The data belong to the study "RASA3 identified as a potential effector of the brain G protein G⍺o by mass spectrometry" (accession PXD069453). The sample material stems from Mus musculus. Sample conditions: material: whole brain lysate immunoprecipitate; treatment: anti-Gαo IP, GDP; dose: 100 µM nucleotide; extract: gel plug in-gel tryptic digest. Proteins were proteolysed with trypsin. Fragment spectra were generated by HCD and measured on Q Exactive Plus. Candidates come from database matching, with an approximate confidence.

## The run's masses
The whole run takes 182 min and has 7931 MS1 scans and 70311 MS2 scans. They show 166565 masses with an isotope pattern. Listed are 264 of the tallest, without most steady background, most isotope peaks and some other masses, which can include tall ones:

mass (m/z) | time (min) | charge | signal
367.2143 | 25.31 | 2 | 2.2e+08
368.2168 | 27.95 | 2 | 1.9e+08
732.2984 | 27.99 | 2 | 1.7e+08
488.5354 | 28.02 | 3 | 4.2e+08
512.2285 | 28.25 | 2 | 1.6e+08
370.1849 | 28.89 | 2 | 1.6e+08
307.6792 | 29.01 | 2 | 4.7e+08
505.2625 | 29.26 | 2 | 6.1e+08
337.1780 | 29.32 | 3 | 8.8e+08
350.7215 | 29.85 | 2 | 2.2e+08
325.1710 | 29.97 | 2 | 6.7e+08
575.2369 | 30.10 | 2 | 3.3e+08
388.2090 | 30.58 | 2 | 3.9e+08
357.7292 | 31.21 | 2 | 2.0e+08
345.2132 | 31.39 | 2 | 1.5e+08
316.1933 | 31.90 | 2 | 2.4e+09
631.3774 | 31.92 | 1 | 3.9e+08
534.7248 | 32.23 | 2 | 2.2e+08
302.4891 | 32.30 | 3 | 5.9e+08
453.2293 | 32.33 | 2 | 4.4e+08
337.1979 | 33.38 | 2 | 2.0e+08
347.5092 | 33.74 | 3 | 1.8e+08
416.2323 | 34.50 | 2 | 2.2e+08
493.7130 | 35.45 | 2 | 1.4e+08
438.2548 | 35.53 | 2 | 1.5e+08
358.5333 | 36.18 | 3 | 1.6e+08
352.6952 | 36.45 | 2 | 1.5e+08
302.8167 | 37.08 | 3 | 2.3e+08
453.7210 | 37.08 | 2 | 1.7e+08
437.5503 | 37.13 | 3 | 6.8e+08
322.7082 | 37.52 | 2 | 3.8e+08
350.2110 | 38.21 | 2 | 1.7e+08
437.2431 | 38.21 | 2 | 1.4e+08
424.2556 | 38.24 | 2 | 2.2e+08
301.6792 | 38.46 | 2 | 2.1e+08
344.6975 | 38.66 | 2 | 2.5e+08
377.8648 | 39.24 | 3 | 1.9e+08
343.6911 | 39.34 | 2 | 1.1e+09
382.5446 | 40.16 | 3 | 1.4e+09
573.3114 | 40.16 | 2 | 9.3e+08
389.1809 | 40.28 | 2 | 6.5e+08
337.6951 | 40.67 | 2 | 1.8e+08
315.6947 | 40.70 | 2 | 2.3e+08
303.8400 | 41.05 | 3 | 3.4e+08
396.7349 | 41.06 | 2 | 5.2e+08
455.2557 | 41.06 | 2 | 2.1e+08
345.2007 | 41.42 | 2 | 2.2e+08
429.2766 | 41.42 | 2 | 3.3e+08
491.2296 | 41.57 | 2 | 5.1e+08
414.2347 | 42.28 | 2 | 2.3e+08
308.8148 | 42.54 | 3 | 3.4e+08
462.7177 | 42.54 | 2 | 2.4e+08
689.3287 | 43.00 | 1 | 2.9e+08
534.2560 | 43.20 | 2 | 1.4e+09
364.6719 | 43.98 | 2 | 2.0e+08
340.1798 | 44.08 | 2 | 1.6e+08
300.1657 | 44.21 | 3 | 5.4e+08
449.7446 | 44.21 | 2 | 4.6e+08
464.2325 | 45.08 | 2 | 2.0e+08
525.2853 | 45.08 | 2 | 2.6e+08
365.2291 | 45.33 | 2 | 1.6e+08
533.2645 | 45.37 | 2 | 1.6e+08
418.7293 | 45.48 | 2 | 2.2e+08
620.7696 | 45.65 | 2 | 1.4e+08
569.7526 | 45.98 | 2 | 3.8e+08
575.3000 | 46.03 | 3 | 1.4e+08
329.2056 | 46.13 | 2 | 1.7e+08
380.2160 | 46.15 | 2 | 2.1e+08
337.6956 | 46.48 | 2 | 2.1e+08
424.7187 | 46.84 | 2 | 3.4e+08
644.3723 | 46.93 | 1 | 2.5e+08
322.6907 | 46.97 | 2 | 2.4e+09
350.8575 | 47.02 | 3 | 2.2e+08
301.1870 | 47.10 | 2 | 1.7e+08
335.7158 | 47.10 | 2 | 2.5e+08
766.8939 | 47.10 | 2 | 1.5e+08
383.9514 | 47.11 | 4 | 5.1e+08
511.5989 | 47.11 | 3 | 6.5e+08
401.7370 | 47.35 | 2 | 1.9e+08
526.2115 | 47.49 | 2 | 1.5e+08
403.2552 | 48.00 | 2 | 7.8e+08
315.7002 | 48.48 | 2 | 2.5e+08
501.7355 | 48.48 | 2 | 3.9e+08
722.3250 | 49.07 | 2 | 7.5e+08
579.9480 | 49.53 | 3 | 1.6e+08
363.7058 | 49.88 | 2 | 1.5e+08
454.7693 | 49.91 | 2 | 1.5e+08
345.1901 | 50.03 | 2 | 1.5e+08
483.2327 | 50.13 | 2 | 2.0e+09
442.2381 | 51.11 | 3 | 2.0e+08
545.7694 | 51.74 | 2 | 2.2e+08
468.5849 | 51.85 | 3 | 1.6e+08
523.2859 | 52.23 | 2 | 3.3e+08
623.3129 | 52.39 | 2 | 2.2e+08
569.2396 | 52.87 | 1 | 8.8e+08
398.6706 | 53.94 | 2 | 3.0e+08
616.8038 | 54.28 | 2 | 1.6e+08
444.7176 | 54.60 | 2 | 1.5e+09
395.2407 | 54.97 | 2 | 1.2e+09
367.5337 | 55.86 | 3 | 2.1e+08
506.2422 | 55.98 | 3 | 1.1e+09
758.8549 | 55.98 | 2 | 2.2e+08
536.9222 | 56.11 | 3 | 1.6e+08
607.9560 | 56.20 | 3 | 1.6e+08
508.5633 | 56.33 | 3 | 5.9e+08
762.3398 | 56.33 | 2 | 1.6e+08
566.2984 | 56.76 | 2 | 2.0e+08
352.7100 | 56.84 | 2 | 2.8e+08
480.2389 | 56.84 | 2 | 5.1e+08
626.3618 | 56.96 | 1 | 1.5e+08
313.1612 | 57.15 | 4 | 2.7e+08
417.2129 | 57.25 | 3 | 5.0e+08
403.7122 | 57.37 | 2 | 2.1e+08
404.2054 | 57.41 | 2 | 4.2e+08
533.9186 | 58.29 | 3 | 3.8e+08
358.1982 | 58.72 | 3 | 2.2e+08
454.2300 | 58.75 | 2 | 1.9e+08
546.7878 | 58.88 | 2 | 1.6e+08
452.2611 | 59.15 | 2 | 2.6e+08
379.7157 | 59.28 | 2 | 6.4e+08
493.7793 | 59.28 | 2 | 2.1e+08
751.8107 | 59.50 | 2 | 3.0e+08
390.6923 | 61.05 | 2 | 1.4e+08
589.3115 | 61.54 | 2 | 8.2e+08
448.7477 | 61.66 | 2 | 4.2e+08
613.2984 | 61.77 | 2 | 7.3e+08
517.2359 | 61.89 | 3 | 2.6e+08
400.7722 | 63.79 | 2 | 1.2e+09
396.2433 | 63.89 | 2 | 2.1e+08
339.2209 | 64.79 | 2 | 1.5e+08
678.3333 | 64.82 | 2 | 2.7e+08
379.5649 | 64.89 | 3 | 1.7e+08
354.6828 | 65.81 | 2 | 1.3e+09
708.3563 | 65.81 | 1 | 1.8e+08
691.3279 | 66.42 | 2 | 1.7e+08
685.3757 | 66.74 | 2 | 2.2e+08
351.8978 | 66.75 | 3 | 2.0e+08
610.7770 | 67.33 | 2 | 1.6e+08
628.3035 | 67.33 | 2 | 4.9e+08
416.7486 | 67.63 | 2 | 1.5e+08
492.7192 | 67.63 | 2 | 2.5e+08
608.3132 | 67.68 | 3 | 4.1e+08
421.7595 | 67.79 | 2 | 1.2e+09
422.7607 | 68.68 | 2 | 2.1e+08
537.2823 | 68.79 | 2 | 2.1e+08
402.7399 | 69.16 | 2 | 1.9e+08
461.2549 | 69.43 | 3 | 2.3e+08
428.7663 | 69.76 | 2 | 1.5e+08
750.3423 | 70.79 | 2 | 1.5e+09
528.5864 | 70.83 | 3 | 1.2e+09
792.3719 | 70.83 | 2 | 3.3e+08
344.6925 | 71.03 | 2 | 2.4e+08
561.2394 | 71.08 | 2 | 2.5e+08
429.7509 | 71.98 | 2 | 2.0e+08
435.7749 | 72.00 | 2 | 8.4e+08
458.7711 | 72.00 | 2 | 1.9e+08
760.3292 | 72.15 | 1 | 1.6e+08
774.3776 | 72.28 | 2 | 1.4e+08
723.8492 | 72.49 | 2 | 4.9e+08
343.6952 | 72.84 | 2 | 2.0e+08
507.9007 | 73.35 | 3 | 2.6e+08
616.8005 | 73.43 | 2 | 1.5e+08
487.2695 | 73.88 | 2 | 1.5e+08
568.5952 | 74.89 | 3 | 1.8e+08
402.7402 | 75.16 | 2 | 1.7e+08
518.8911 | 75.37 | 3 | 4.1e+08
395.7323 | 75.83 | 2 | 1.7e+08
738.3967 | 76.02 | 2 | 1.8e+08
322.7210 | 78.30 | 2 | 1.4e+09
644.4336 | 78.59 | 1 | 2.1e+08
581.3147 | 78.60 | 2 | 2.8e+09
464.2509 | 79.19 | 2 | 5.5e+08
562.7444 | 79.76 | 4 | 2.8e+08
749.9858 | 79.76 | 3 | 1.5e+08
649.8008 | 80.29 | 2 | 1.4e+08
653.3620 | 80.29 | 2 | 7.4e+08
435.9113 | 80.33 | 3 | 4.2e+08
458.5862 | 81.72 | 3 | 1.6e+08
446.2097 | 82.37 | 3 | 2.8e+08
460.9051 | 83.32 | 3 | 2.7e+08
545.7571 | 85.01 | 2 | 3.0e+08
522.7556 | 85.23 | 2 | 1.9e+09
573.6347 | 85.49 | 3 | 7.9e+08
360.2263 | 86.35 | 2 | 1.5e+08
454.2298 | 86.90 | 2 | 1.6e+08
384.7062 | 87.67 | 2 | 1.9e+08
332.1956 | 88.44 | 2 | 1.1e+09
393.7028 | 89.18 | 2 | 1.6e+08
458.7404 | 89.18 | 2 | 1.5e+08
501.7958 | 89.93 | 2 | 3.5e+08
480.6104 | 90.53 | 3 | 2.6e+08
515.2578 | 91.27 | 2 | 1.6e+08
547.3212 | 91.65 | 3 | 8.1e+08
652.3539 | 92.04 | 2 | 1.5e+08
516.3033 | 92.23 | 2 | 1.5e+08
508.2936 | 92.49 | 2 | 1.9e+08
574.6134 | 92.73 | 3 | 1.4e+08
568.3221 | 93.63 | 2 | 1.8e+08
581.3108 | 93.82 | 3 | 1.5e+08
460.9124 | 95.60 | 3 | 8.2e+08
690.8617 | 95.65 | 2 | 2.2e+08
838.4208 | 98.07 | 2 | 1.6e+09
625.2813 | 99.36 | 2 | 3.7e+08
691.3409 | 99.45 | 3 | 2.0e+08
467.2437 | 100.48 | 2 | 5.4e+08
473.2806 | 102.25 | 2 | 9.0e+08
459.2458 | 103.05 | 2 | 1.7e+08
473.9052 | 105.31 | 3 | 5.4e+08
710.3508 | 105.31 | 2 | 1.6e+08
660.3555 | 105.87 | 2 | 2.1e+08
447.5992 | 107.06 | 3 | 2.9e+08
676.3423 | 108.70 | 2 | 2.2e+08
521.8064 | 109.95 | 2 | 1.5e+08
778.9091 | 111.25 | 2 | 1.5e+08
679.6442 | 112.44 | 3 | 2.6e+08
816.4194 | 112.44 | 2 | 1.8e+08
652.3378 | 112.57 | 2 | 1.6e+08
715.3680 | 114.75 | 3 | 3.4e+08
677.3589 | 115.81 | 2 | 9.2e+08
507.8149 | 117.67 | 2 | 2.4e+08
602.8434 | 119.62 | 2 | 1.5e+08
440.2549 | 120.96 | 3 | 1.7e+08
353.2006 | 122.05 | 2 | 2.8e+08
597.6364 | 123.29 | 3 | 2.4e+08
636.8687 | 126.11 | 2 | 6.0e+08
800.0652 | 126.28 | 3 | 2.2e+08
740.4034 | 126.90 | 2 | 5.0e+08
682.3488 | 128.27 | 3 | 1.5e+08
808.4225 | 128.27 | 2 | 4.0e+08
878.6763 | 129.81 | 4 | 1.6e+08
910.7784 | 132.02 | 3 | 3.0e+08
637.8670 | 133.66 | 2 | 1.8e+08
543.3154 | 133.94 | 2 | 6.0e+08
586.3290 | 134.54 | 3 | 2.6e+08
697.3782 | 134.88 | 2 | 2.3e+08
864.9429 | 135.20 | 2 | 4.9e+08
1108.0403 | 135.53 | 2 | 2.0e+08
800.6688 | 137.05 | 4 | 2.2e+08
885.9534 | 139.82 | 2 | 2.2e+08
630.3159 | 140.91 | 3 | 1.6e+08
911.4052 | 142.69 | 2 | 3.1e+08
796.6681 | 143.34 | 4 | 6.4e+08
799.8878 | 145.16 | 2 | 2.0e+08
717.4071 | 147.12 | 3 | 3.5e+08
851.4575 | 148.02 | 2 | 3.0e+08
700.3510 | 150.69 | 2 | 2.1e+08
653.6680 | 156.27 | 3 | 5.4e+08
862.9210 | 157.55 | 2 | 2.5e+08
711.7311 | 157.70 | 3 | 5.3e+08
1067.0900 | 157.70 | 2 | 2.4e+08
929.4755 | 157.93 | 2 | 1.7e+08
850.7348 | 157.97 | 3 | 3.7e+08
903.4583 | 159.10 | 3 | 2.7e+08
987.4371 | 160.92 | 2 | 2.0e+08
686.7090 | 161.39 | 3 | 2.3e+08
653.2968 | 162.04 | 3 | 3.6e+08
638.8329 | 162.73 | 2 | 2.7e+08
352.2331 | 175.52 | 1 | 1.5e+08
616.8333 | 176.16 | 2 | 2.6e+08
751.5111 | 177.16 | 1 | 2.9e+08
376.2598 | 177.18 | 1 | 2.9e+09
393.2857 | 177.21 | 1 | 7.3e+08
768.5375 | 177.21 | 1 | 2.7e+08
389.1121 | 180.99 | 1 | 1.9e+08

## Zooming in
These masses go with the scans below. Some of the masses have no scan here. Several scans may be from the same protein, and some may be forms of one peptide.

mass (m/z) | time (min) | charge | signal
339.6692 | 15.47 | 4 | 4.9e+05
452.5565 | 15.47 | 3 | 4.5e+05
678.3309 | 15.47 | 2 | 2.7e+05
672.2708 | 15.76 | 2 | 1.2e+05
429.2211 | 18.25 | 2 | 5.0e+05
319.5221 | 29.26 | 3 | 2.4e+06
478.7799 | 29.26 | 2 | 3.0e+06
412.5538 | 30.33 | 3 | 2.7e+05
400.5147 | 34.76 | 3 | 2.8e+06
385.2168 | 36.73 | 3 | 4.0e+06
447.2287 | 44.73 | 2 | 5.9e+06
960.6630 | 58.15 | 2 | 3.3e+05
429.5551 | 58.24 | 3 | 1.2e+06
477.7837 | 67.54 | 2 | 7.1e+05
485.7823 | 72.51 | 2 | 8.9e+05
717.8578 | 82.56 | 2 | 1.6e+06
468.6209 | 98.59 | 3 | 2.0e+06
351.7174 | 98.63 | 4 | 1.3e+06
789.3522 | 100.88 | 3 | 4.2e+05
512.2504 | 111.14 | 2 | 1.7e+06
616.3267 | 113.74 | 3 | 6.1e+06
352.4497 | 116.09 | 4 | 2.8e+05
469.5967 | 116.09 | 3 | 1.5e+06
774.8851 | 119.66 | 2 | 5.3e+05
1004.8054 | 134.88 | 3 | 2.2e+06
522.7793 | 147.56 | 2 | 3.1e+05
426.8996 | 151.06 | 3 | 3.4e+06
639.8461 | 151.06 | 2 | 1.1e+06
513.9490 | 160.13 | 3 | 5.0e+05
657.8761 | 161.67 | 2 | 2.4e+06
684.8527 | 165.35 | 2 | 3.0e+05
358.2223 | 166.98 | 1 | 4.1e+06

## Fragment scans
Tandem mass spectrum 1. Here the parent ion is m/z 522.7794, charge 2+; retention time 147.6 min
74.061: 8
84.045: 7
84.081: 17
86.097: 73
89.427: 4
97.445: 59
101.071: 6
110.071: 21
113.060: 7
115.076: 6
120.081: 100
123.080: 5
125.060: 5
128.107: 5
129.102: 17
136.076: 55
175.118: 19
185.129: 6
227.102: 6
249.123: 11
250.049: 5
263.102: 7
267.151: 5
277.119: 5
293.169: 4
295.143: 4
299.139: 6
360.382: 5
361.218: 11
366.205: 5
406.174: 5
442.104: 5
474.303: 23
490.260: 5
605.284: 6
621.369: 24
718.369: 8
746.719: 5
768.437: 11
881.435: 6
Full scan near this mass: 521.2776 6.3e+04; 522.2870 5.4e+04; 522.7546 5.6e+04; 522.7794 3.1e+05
Peak labels: 175.12 [y1+] | 361.22 [y3+] | 474.30 [y4+] | 621.37 [y5+] | 768.44 [y6+] | 277.12 [b2+] | 406.17 [b3-H2O+] | 249.12 [a2+] | 295.14 [internal FF] | 84.05 [immonium E-H2O] | 86.10 [immonium L/I] | 120.08 [immonium F]
Peptide: EFFFLVSR (confidence 99%)

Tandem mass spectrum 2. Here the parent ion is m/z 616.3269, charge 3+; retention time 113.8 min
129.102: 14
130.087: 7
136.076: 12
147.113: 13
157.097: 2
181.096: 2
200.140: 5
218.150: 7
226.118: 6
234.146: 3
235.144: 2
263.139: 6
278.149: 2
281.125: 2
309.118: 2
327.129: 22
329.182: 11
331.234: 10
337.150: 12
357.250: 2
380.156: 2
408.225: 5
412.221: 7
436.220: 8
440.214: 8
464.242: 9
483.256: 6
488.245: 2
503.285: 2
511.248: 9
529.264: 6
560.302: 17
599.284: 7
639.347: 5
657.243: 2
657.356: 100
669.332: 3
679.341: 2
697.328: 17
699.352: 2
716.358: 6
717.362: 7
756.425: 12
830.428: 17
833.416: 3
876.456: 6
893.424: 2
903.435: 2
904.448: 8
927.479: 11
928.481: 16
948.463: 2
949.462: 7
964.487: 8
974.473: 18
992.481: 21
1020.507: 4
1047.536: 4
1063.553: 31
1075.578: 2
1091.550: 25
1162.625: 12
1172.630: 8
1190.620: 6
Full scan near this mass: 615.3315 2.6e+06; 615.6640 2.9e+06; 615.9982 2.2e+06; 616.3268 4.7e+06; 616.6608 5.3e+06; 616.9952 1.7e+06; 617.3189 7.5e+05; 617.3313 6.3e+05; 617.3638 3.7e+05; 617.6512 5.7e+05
Peak labels: no assignments
Peptide: unknown

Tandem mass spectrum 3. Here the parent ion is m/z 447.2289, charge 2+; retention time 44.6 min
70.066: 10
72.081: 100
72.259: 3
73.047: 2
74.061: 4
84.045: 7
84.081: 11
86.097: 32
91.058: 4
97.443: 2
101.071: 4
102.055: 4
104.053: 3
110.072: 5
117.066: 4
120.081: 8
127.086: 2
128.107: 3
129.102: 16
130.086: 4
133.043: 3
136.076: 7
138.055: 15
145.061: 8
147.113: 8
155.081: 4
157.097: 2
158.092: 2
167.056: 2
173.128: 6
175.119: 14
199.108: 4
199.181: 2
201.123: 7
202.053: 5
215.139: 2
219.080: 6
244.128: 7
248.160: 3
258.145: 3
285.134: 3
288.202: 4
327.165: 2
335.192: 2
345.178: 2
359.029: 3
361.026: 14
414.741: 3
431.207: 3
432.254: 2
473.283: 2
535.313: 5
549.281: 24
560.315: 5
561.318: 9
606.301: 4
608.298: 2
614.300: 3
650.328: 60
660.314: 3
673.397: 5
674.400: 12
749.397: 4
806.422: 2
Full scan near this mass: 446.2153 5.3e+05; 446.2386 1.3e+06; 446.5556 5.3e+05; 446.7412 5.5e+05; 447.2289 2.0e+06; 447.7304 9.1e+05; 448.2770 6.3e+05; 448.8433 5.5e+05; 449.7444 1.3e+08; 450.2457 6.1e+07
Peak labels: no assignments
Peptide: no confident match

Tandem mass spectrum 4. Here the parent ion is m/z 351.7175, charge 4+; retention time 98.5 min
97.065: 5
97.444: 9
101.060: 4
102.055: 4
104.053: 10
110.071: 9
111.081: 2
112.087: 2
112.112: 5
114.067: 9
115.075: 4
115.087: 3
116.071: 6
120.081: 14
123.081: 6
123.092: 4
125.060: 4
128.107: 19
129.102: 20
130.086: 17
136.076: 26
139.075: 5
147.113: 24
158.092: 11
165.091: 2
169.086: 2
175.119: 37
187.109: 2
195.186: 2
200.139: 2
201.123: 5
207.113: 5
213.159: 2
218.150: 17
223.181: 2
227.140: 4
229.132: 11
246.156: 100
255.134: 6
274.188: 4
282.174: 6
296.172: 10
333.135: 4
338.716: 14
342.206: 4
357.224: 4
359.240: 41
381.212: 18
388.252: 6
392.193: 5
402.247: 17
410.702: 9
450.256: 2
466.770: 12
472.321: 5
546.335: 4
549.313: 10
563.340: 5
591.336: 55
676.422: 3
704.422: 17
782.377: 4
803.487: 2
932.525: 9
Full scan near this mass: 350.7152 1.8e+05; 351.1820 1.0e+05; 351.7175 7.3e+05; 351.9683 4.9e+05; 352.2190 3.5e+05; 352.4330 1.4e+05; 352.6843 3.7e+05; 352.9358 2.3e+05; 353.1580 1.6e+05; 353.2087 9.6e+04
Peak labels: 175.12 [y1+] | 246.16 [y2+] | 359.24 [y3+] | 472.32 [y4+] | 201.12 [b2+] | 357.22 [b3+] | 591.34 [b5+] | 296.17 [b5++] | 704.42 [b6+] | 803.49 [b7+] | 402.25 [b7++] | 932.53 [b8+] | 466.77 [b8++] | 158.09 [y1-NH3+] | 229.13 [y2-NH3+] | 342.21 [y6-NH3++] | 563.34 [a5+] | 676.42 [a6+] | 213.16 [internal LV] | 102.06 [immonium E] | 110.07 [immonium H] | 112.09 [immonium R-NH3]
Peptide: LSRPHLVELLAR (confidence 99%)

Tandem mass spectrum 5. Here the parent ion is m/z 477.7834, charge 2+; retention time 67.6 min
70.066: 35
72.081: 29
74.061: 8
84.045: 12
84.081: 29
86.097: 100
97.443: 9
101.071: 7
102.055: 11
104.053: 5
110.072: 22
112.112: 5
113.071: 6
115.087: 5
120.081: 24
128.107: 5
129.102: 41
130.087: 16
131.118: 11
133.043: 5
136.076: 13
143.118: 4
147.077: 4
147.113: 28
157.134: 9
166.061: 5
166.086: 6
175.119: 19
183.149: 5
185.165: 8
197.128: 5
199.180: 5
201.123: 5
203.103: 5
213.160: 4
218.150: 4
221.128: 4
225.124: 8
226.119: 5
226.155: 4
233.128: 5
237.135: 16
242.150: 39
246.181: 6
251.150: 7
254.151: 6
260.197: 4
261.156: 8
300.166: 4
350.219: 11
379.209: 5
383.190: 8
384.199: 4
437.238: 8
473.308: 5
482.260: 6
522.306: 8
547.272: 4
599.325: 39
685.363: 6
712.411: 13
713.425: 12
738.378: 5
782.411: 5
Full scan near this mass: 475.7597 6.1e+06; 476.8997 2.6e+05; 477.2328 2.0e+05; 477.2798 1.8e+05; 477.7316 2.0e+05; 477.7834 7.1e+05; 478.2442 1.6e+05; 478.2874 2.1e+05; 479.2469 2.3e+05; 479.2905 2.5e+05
Peak labels: 147.11 [y1+] | 261.16 [y2+] | 473.31 [y4+] | 254.15 [b2+] | 383.19 [b3+] | 482.26 [b4+] | 129.10 [y1-H2O+] | 130.09 [y1-NH3+] | 112.11 [a1+] | 226.16 [a2+] | 72.08 [immonium V] | 84.05 [immonium E-H2O] | 84.08 [immonium K-NH3] | 86.10 [immonium L/I] | 102.06 [immonium E]
Peptide: (+26)-LNEVIVNK (confidence 60%)

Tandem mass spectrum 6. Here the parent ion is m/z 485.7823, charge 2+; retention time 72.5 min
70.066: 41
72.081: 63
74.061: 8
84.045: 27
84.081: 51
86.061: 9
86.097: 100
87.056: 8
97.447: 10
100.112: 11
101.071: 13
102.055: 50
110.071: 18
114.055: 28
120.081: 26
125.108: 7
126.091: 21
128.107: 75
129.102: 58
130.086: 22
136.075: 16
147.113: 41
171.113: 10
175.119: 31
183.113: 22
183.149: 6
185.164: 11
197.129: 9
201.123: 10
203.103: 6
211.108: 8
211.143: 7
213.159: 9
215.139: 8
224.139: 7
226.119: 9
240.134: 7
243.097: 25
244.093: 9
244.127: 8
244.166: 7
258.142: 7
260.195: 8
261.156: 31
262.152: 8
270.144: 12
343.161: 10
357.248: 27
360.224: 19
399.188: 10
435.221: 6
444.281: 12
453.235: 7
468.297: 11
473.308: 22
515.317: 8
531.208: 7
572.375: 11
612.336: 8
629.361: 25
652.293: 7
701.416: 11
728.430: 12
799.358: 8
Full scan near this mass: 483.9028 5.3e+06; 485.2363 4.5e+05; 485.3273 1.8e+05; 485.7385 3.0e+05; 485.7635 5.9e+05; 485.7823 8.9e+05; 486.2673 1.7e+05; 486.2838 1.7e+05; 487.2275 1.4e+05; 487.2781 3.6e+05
Peak labels: 147.11 [y1+] | 261.16 [y2+] | 360.22 [y3+] | 473.31 [y4+] | 572.38 [y5+] | 701.42 [y6+] | 270.14 [b2+] | 399.19 [b3+] | 129.10 [y1-H2O+] | 130.09 [y1-NH3+] | 244.13 [y2-NH3+] | 128.11 [a1+] | 343.16 [internal NEV] | 72.08 [immonium V] | 84.05 [immonium E-H2O] | 84.08 [immonium K-NH3] | 86.10 [immonium L/I] | 87.06 [immonium N] | 102.06 [immonium E]
Peptide: (ac)-LNEVIVNK (confidence 90%)

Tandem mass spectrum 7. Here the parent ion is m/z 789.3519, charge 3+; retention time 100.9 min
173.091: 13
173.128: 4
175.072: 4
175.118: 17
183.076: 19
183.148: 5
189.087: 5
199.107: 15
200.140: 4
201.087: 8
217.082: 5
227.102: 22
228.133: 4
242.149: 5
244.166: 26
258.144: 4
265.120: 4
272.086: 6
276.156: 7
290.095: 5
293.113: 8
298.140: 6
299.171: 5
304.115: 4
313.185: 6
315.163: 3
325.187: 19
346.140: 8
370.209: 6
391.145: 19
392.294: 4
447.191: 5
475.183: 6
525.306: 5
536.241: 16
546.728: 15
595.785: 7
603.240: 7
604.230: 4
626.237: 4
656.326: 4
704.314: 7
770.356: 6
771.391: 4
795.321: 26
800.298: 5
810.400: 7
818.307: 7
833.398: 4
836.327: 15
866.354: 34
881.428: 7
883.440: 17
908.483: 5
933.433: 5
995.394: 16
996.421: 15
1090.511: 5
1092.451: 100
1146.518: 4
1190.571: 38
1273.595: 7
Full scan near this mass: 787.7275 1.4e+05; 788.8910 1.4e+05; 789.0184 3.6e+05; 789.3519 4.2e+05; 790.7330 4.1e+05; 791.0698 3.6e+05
Peak labels: 276.16 [y2+] | 536.24 [y4+] | 795.32 [y7+] | 866.35 [y8+] | 995.39 [y9+] | 1092.45 [y10+] | 546.73 [y10++] | 175.07 [b2+] | 290.10 [b3+] | 391.15 [b4+] | 836.33 [b9+] | 1273.60 [b13+] | 258.14 [y2-H2O+] | 272.09 [b3-H2O+] | 818.31 [b9-H2O+] | 173.09 [internal EA-CO] | 183.08 [internal EA-H2O] | 189.09 [internal DT-CO] | 199.11 [internal TP] | 200.14 [internal LN-CO] | 201.09 [internal EA] | 217.08 [internal DT] | 227.10 [internal PE] | 228.13 [internal LN] | 298.14 [internal PEA] | 304.12 [internal SDT] | 325.19 [internal PLN]
Peptide: SSDTPSSSSPLNLPEAGSDMEEK selected as M+1 (confidence 90%)

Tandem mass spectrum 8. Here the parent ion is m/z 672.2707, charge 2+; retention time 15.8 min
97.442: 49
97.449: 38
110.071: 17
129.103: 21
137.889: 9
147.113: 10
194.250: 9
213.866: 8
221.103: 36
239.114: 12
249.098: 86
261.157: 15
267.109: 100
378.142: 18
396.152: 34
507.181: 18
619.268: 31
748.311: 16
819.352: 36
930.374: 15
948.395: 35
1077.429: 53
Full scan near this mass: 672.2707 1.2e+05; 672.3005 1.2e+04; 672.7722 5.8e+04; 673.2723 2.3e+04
Peak labels: 147.11 [y1+] | 261.16 [y3+] | 619.27 [y6+] | 748.31 [y7+] | 819.35 [y8+] | 948.40 [y9+] | 1077.43 [y10+] | 267.11 [b2+] | 396.15 [b3+] | 129.10 [y1-H2O+] | 930.37 [y9-H2O+] | 249.10 [b2-H2O+] | 378.14 [b3-H2O+] | 507.18 [b4-H2O+] | 239.11 [a2+] | 110.07 [immonium H]
Peptide: EHEEAEN(deam)NEGGK (confidence 50%); else EHEEAENN(deam)EGGK (confidence 45%)

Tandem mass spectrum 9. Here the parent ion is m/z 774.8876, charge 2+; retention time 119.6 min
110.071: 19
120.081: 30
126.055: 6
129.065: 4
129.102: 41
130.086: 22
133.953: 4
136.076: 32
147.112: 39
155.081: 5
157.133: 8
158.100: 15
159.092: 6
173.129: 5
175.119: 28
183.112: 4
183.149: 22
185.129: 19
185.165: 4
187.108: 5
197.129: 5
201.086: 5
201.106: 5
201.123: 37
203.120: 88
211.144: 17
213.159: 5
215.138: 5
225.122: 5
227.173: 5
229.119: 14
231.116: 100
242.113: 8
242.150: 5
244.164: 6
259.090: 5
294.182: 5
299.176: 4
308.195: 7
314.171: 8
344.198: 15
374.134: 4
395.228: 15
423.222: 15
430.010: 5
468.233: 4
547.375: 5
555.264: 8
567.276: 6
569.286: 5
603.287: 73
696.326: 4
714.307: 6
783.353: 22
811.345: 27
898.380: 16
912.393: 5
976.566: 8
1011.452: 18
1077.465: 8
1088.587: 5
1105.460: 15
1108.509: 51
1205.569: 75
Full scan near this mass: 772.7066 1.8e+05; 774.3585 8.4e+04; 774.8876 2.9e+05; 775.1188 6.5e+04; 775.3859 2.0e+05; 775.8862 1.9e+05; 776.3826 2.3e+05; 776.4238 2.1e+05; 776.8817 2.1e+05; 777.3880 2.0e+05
Peak labels: 147.11 [y1+] | 294.18 [y2+] | 395.23 [y3+] | 567.28 [y5+] | 696.33 [y6+] | 783.35 [y7+] | 898.38 [y8+] | 1011.45 [y9+] | 1108.51 [y10+] | 1205.57 [y11+] | 603.29 [y11++] | 231.12 [b2+] | 344.20 [b3+] | 129.10 [y1-H2O+] | 130.09 [y1-NH3+] | 203.12 [a2+] | 183.15 [internal LP-CO] | 185.17 [internal VL-CO] | 201.12 [internal ID-CO] | 211.14 [internal LP] | 213.16 [internal VL] | 229.12 [internal ID] | 308.20 [internal LPP] | 423.22 [internal PPID] | 120.08 [immonium F]
Peptide: MVLPPIDSEGDTFK (confidence 99%)

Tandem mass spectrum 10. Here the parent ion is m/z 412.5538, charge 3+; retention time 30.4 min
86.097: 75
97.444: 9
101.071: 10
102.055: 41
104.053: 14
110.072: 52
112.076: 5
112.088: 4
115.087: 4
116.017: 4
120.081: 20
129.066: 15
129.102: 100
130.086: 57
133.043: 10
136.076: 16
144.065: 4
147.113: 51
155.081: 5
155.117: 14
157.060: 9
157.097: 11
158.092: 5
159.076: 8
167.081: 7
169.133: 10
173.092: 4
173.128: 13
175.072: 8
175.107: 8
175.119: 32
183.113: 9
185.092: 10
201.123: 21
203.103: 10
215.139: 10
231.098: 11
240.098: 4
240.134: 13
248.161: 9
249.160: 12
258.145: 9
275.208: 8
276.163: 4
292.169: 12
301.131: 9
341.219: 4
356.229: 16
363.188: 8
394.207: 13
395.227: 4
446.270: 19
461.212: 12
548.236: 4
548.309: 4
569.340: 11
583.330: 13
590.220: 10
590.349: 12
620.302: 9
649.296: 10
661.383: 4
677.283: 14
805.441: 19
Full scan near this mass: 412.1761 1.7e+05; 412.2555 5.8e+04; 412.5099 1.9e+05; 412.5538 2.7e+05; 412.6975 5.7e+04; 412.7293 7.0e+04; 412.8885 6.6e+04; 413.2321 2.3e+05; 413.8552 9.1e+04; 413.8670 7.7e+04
Peak labels: 147.11 [y1+] | 275.21 [y2+] | 590.35 [y5+] | 661.38 [y6+] | 805.44 [y8+] | 203.10 [b2+] | 129.10 [y1-H2O+] | 130.09 [y1-NH3+] | 185.09 [b2-H2O+] | 175.11 [a2+] | 102.06 [immonium E]
Peptide: TTEVGSASEVKK (confidence 99%)

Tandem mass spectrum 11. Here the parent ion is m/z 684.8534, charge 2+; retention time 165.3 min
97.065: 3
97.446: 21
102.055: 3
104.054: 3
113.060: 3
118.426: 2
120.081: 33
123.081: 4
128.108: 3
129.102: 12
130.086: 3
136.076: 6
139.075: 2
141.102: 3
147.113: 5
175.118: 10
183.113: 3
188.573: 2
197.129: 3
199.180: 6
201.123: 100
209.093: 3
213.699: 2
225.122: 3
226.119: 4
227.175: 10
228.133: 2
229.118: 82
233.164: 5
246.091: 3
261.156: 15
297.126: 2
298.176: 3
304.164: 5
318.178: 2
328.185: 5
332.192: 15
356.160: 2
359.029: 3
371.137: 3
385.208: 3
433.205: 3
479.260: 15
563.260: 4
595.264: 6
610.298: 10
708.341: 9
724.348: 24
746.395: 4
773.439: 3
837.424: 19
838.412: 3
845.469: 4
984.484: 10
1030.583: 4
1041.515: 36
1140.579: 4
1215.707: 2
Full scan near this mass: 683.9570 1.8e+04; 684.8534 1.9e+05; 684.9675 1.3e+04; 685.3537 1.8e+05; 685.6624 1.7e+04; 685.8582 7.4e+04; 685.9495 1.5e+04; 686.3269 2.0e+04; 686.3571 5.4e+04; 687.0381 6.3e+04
Peak labels: 147.11 [y1+] | 261.16 [y2+] | 332.19 [y3+] | 479.26 [y4+] | 610.30 [y5+] | 724.35 [y6+] | 837.42 [y7+] | 984.48 [y8+] | 1041.52 [y9+] | 1140.58 [y10+] | 229.12 [b2+] | 328.19 [b3+] | 385.21 [b4+] | 129.10 [y1-H2O+] | 130.09 [y1-NH3+] | 201.12 [a2+] | 228.13 [internal LN] | 246.09 [internal NM] | 304.16 [internal VGF] | 318.18 [internal GFL] | 104.05 [immonium M] | 120.08 [immonium F]
Peptide: DLVGFLNMFANK (confidence 99%)

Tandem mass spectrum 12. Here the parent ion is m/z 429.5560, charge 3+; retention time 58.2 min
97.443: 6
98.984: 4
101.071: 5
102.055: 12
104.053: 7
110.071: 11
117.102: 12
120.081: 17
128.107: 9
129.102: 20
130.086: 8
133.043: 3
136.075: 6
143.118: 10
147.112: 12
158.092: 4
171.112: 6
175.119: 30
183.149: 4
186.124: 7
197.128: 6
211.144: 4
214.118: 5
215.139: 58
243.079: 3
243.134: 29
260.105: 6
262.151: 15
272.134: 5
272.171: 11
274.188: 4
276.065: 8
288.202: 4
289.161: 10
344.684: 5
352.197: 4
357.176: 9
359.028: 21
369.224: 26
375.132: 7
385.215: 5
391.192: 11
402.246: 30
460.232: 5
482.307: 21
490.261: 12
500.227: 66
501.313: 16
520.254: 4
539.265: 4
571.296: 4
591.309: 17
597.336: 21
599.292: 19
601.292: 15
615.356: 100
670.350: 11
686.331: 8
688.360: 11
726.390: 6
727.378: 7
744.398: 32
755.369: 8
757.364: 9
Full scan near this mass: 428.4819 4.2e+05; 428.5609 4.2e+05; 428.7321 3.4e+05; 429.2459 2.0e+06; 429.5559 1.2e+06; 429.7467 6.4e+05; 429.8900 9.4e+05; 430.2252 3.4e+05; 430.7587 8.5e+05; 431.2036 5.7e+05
Peak labels: 175.12 [y1+] | 262.15 [y2+] | 391.19 [y3+] | 490.26 [y4+] | 591.31 [y5+] | 688.36 [y6+] | 344.68 [y6++] | 500.23 [b4+] | 599.29 [b5+] | 158.09 [y1-NH3+] | 670.35 [y6-H2O+] | 385.22 [y7-H2O++] | 102.06 [immonium E] | 104.05 [immonium M]
Peptide: RPMDVPTVESR (confidence 99%)
Another precursor seems to contribute: LENVLNR, 2+, precursor 429.25. Ions: 243.13 [b2+] | 289.16 [y2+] | 357.18 [b3+] | 402.25 [y3+] | 501.31 [y4+] | 615.36 [y5+] | 744.40 [y6+]

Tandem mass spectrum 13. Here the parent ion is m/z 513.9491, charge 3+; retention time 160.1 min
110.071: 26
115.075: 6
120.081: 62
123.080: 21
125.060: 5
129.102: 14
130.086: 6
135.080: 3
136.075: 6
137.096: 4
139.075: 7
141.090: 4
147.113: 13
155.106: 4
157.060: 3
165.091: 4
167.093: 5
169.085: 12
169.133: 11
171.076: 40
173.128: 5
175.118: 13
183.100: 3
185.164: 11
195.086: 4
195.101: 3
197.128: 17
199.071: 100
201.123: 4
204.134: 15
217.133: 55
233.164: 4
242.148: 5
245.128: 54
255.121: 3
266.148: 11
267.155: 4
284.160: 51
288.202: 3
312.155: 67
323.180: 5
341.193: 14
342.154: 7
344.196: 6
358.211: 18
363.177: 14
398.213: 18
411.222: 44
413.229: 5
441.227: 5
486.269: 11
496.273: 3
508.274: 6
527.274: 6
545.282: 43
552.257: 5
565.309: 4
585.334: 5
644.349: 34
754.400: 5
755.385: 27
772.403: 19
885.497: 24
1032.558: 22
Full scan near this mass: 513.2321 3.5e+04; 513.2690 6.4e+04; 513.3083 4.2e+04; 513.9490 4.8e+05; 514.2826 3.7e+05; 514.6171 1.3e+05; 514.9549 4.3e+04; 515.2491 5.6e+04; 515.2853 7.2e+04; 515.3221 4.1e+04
Peak labels: 147.11 [y1+] | 204.13 [y2+] | 341.19 [y3+] | 398.21 [y4+] | 545.28 [y5+] | 644.35 [y6+] | 772.40 [y7+] | 885.50 [y8+] | 1032.56 [y9+] | 565.31 [y10++] | 199.07 [b2+] | 312.16 [b3+] | 411.22 [b4+] | 508.27 [b5+] | 129.10 [y1-H2O+] | 130.09 [y1-NH3+] | 323.18 [y3-H2O+] | 755.39 [y7-NH3+] | 171.08 [a2+] | 284.16 [a3+] | 167.09 [internal GH-CO] | 169.13 [internal VP-CO] | 195.09 [internal GH] | 197.13 [internal VP] | 217.13 [internal PF-CO] | 242.15 [internal LQ] | 245.13 [internal PF] | 342.15 [internal FGH] | 344.20 [internal VPF] | 358.21 [internal PFL] | 486.27 [internal PFLQ] | 585.33 [internal PFLQV] | 110.07 [immonium H] | 120.08 [immonium F]
Peptide: (+26)-DGIVPFLQVFGHGK (confidence 90%)

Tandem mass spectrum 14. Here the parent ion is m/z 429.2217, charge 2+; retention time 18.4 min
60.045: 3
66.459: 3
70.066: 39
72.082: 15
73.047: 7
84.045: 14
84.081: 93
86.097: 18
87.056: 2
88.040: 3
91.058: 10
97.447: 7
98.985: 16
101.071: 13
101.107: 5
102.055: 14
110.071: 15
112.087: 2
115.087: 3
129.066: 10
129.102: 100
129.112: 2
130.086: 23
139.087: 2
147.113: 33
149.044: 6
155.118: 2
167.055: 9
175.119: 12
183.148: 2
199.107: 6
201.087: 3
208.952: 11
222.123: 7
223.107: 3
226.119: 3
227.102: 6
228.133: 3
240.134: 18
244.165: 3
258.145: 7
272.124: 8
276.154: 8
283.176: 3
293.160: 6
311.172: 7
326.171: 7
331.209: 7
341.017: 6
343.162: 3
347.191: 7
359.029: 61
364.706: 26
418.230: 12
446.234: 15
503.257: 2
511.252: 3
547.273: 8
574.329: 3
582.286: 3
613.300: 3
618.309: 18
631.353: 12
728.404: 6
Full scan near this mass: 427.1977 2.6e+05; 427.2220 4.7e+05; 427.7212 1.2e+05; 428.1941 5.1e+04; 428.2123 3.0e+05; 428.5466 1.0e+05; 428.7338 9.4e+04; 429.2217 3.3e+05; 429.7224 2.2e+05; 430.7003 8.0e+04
Peak labels: 147.11 [y1+] | 276.15 [y2+] | 347.19 [y3+] | 418.23 [y4+] | 547.27 [y5+] | 618.31 [y6+] | 240.13 [b2+] | 311.17 [b3+] | 511.25 [b5+] | 582.29 [b6+] | 129.10 [y1-H2O+] | 130.09 [y1-NH3+] | 258.15 [y2-H2O+] | 222.12 [b2-H2O+] | 223.11 [b2-NH3+] | 293.16 [b3-H2O+] | 84.05 [a1+] | 283.18 [a3+] | 272.12 [internal AEA] | 343.16 [internal AEAA] | 84.08 [immonium K-NH3] | 101.07 [immonium Q] | 101.11 [immonium K] | 102.06 [immonium E]
Peptide: (pyro)-QKAEAAEK (confidence 99%)

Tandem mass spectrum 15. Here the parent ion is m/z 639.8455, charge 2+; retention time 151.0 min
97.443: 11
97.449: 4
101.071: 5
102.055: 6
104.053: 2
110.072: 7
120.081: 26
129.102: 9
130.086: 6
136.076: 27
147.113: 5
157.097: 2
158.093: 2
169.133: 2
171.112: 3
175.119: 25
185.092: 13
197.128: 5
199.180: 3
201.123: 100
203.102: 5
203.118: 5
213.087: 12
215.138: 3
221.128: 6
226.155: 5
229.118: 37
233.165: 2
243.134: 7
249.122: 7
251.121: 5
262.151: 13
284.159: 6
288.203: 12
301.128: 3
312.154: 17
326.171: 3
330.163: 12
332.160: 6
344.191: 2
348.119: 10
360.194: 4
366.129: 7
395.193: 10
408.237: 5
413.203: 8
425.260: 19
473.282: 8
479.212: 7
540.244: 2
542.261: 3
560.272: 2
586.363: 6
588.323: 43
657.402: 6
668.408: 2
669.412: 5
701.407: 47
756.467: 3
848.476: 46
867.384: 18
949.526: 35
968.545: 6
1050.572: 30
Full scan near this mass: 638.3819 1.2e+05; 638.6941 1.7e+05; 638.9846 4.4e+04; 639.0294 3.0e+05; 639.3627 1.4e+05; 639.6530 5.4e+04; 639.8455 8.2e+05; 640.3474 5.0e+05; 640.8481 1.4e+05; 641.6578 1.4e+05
Peak labels: 175.12 [y1+] | 288.20 [y2+] | 425.26 [y3+] | 588.32 [y4+] | 701.41 [y5+] | 848.48 [y6+] | 949.53 [y7+] | 1050.57 [y8+] | 229.12 [b2+] | 330.16 [b3+] | 158.09 [y1-NH3+] | 408.24 [y3-NH3+] | 312.15 [b3-H2O+] | 413.20 [b4-H2O+] | 560.27 [b5-H2O+] | 201.12 [a2+] | 185.09 [internal TT-H2O] | 197.13 [internal LT-H2O] | 203.10 [internal TT] | 215.14 [internal LT] | 221.13 [internal TF-CO] | 249.12 [internal TF] | 301.13 [internal YH] | 110.07 [immonium H] | 120.08 [immonium F] | 136.08 [immonium Y]
Peptide: DLTTFLYHLR (confidence 99%)

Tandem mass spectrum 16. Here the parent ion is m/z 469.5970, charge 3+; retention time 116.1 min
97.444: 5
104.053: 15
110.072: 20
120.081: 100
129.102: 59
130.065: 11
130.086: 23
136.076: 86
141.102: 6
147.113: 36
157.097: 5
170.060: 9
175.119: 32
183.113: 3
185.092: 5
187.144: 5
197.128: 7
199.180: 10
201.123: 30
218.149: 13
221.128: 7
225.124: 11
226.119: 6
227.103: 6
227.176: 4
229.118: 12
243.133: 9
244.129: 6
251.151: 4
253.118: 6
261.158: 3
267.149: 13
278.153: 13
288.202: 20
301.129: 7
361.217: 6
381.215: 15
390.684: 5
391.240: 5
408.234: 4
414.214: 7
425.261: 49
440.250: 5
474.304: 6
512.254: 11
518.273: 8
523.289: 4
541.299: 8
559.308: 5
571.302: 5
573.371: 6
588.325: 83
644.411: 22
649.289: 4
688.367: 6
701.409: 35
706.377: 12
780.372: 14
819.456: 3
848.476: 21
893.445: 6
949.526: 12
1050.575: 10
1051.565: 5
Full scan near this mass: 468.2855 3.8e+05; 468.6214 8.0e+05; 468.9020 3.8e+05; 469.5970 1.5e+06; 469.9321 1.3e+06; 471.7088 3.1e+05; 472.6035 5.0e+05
Against scan 15, the neutral mass is about 128.09 Da heavier. Shared peaks include scan 15's y1+, y2+, y3+, y4+, y5+, y6+, y7+ and y8+.
Peak labels: 175.12 [y1+] | 288.20 [y2+] | 425.26 [y3+] | 588.33 [y4+] | 701.41 [y5+] | 848.48 [y6+] | 949.53 [y7+] | 1050.58 [y8+] | 244.13 [b2+] | 559.31 [b5+] | 706.38 [b6+] | 819.46 [b7+] | 408.23 [y3-NH3+] | 571.30 [y4-NH3+] | 226.12 [b2-H2O+] | 227.10 [b2-NH3+] | 440.25 [b4-H2O+] | 541.30 [b5-H2O+] | 688.37 [b6-H2O+] | 201.12 [internal DL-CO] | 229.12 [internal DL] | 251.15 [internal HL] | 261.16 [internal FL] | 301.13 [internal YH] | 414.21 [internal LYH] | 110.07 [immonium H] | 120.08 [immonium F] | 136.08 [immonium Y]
Peptide: KDLTTFLYHLR (confidence 99%)

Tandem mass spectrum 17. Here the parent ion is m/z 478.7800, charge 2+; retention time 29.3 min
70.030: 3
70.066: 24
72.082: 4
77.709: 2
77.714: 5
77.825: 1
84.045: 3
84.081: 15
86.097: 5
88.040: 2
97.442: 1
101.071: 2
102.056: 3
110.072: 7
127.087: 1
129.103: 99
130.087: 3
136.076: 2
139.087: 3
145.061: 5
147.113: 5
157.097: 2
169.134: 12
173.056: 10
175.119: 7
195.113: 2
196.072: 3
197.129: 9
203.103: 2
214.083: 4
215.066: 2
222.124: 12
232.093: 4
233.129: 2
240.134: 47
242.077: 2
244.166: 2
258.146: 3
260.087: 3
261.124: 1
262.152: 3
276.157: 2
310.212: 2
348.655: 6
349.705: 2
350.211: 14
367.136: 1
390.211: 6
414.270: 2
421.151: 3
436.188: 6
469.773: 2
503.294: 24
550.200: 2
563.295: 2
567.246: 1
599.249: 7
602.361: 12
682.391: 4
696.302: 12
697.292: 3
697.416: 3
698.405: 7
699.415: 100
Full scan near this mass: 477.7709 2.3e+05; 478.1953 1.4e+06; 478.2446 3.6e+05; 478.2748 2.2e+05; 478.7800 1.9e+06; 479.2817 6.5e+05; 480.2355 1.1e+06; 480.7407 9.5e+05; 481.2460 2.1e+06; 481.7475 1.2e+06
Peak labels: 175.12 [y1+] | 262.15 [y2+] | 390.21 [y3+] | 503.29 [y4+] | 602.36 [y5+] | 699.42 [y6+] | 350.21 [y6++] | 258.15 [b2+] | 682.39 [y6-NH3+] | 240.13 [b2-H2O+] | 102.06 [a1+] | 469.77 [precursor-H2O++] | 169.13 [internal PV-CO] | 197.13 [internal PV] | 310.21 [internal PVL] | 70.07 [immonium P] | 72.08 [immonium V] | 84.05 [immonium E-H2O] | 84.08 [immonium K-NH3] | 86.10 [immonium L/I] | 101.07 [immonium Q]
Peptide: EKPVLQSR (confidence 99%)

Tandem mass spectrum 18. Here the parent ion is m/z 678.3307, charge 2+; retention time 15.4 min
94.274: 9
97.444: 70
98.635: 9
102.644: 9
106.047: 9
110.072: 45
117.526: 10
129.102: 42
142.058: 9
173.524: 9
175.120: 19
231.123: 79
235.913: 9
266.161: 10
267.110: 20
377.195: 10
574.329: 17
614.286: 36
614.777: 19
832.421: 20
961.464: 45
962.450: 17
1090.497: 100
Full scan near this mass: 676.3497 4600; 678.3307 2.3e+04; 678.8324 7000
Peak labels: 175.12 [y1+] | 574.33 [y5+] | 832.42 [y7+] | 961.46 [y8+] | 1090.50 [y9+] | 614.29 [y10++] | 266.16 [b2+] | 377.20 [b3-H2O+] | 267.11 [internal HE] | 110.07 [immonium H]
Peptide: KHEEEEAKAER (confidence 99%)

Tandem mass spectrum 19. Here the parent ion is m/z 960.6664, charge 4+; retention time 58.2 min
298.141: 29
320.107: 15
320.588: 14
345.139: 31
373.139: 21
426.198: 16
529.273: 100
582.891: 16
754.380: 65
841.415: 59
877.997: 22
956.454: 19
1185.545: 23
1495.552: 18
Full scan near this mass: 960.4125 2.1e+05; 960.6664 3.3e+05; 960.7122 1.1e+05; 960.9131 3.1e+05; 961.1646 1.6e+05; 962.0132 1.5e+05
Peak labels: 529.27 [y4+] | 754.38 [y6+] | 841.42 [y7+] | 956.45 [y8+] | 1185.55 [y10+] | 373.14 [b4+] | 345.14 [a4+] | 298.14 [internal EPA] | 426.20 [internal PAEQ]
Peptide: GEGEPAEQSGDLDAHC(cam)GGVDGEGKETAQTDSPQPQER selected as M+1 (confidence 60%)

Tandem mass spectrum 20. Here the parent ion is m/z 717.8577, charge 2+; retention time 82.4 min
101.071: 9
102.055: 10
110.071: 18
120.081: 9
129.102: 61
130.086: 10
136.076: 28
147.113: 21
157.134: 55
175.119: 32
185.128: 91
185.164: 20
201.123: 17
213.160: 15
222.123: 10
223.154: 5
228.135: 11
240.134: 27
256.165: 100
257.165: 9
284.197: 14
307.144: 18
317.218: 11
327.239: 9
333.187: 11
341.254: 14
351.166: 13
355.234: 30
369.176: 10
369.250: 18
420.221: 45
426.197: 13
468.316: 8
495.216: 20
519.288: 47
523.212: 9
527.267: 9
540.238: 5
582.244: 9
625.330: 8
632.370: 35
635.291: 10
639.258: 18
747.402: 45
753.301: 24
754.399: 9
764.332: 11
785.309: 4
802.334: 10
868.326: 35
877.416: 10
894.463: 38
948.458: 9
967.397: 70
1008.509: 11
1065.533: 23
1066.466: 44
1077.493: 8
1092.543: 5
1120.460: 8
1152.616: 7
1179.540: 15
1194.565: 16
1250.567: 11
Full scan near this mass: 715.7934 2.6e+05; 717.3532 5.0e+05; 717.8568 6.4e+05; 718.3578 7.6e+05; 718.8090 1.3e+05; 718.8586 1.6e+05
Peak labels: 147.11 [y1+] | 307.14 [y2+] | 582.24 [y5+] | 639.26 [y6+] | 753.30 [y7+] | 868.33 [y8+] | 967.40 [y9+] | 1066.47 [y10+] | 1179.54 [y11+] | 185.13 [b2+] | 256.17 [b3+] | 369.25 [b4+] | 468.32 [b5+] | 129.10 [y1-H2O+] | 130.09 [y1-NH3+] | 157.13 [a2+] | 341.25 [a4+] | 185.16 [internal LV-CO] | 213.16 [internal LV] | 284.20 [internal ALV] | 355.23 [internal AALV]
Peptide: IAALVVDNGSGMC(cam)K (confidence 99%)

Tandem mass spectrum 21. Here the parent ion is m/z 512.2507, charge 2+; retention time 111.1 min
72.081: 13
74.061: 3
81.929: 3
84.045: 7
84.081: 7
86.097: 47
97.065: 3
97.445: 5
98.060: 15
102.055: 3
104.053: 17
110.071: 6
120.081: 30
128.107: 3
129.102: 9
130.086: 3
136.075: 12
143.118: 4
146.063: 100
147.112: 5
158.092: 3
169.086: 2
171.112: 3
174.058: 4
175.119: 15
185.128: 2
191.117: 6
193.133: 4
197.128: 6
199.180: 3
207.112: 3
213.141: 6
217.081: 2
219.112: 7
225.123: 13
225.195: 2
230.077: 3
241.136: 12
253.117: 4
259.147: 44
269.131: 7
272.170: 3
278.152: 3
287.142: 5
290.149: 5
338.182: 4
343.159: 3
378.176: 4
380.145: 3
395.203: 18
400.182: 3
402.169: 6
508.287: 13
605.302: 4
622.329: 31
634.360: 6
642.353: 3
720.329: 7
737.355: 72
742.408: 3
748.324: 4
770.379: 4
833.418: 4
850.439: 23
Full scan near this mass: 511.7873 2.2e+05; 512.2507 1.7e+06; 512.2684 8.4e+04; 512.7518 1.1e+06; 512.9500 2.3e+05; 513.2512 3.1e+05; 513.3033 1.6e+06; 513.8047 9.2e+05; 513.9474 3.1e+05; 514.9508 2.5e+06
Peak labels: 175.12 [y1+] | 338.18 [y2+] | 395.20 [y3+] | 508.29 [y4+] | 622.33 [y5+] | 737.36 [y6+] | 850.44 [y7+] | 174.06 [b1+] | 287.14 [b2+] | 402.17 [b3+] | 158.09 [y1-NH3+] | 378.18 [y3-NH3+] | 605.30 [y5-NH3+] | 720.33 [y6-NH3+] | 833.42 [y7-NH3+] | 269.13 [b2-H2O+] | 146.06 [a1+] | 259.15 [a2+] | 143.12 [internal LG-CO] | 171.11 [internal LG] | 230.08 [internal DN] | 343.16 [internal LDN] | 400.18 [internal DNLG] | 86.10 [immonium L/I] | 104.05 [immonium M] | 136.08 [immonium Y]
Peptide: (ac)-MLDNLGYR (confidence 85%)

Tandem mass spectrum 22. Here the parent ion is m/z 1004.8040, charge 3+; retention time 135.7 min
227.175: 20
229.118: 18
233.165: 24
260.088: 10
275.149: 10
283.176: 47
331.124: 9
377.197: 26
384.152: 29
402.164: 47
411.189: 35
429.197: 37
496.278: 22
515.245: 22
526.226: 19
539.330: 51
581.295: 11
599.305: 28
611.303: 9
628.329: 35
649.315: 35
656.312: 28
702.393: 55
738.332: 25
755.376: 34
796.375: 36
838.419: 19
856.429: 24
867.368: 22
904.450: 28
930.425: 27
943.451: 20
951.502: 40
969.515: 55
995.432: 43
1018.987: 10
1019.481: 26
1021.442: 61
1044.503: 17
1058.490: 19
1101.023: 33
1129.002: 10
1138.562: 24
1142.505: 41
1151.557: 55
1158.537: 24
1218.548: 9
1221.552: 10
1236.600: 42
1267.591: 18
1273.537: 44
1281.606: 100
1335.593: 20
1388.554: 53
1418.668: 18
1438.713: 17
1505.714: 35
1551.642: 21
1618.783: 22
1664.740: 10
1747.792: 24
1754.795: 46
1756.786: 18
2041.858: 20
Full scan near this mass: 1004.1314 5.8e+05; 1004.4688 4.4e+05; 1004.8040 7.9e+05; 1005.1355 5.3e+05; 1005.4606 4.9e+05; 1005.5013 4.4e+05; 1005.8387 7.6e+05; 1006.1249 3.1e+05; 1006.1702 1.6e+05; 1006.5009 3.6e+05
Peak labels: no assignments
Peptide: unidentified
Part of the spectrum fits: SGDAAIVDM(ox)VPGKPMC(cam)VESFSDYPPLGR, 3+, precursor 1004.47. Ions: 260.09 [b3+] | 331.12 [b4+] | 402.16 [b5+] | 515.25 [b6+] | 539.33 [y5+] | 702.39 [y6+] | 904.45 [y8+] | 1267.59 [y11+] | 1754.80 [y15+]

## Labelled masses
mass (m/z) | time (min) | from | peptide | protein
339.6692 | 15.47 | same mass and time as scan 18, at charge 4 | KHEEEEAKAER | Psma4
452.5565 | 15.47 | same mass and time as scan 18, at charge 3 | KHEEEEAKAER | Psma4
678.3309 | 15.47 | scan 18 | KHEEEEAKAER | Psma4
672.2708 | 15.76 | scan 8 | EHEEAEN(deam)NEGGK (site uncertain) | Slc12a5
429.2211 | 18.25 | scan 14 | (pyro)-QKAEAAEK | Cracd
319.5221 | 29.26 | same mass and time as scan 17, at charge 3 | EKPVLQSR | Cracd
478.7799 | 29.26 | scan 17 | EKPVLQSR | Cracd
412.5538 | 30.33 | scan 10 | TTEVGSASEVKK | Epb41l2
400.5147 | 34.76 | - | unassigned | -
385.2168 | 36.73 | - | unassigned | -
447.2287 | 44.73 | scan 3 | unassigned | -
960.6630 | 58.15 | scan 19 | GEGEPAEQSGDLDAHC(cam)GGVDGEGKETAQTDSPQPQER selected as M+1 (uncertain) | Cracd, if the peptide is right
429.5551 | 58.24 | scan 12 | RPMDVPTVESR | Cracd
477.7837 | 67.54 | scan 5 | (+26)-LNEVIVNK (uncertain) | Slc12a5 (or a close relative), if the peptide is right
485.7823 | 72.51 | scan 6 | (ac)-LNEVIVNK | Slc12a5 (or a close relative)
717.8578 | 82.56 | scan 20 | IAALVVDNGSGMC(cam)K | Actb
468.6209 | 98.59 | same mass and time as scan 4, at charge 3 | LSRPHLVELLAR | Cracd
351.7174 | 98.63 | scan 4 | LSRPHLVELLAR | Cracd
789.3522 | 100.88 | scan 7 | SSDTPSSSSPLNLPEAGSDMEEK selected as M+1 | Cracd
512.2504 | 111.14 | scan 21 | (ac)-MLDNLGYR | Add1 (or a close relative)
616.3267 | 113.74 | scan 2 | unassigned | -
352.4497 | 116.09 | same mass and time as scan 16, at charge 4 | KDLTTFLYHLR | Slc12a5
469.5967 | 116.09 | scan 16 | KDLTTFLYHLR | Slc12a5
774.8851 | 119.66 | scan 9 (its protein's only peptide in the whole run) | MVLPPIDSEGDTFK | Mark3 (rests on one peptide)
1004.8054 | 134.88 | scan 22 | unassigned | -
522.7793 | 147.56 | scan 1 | EFFFLVSR | Hecw2
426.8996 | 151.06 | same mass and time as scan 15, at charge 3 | DLTTFLYHLR | Slc12a5
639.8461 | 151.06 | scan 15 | DLTTFLYHLR | Slc12a5
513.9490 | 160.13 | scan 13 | (+26)-DGIVPFLQVFGHGK | Slc12a5
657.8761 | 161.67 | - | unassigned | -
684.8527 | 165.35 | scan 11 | DLVGFLNMFANK | Hecw2
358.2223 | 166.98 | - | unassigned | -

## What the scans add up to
- Scans 1 and 11: 2 peptides of E3 ubiquitin-protein ligase HECW2 (Hecw2, Q6I6G8). These scans cover residues 978-989 and 1270-1277 of its 1578 residues.
- Scans 4, 7, 12, 14 and 17: 5 peptides of Capping protein-inhibiting regulator of actin dynamics (Cracd, Q5PR69). These scans cover residues 96-118, 238-245, 708-718, 1042-1053 and 1121-1128 of its 1291 residues. Scan 19 may belong here too.
- Scans 6, 8, 13, 15 and 16: 5 peptides of Solute carrier family 12 member 5 (Slc12a5, Q91V14). These scans cover residues 100-111, 539-552, 896-906 and 1078-1085 of its 1138 residues. 1 of the peptides could also come from a close relative. Scan 5 may belong here too.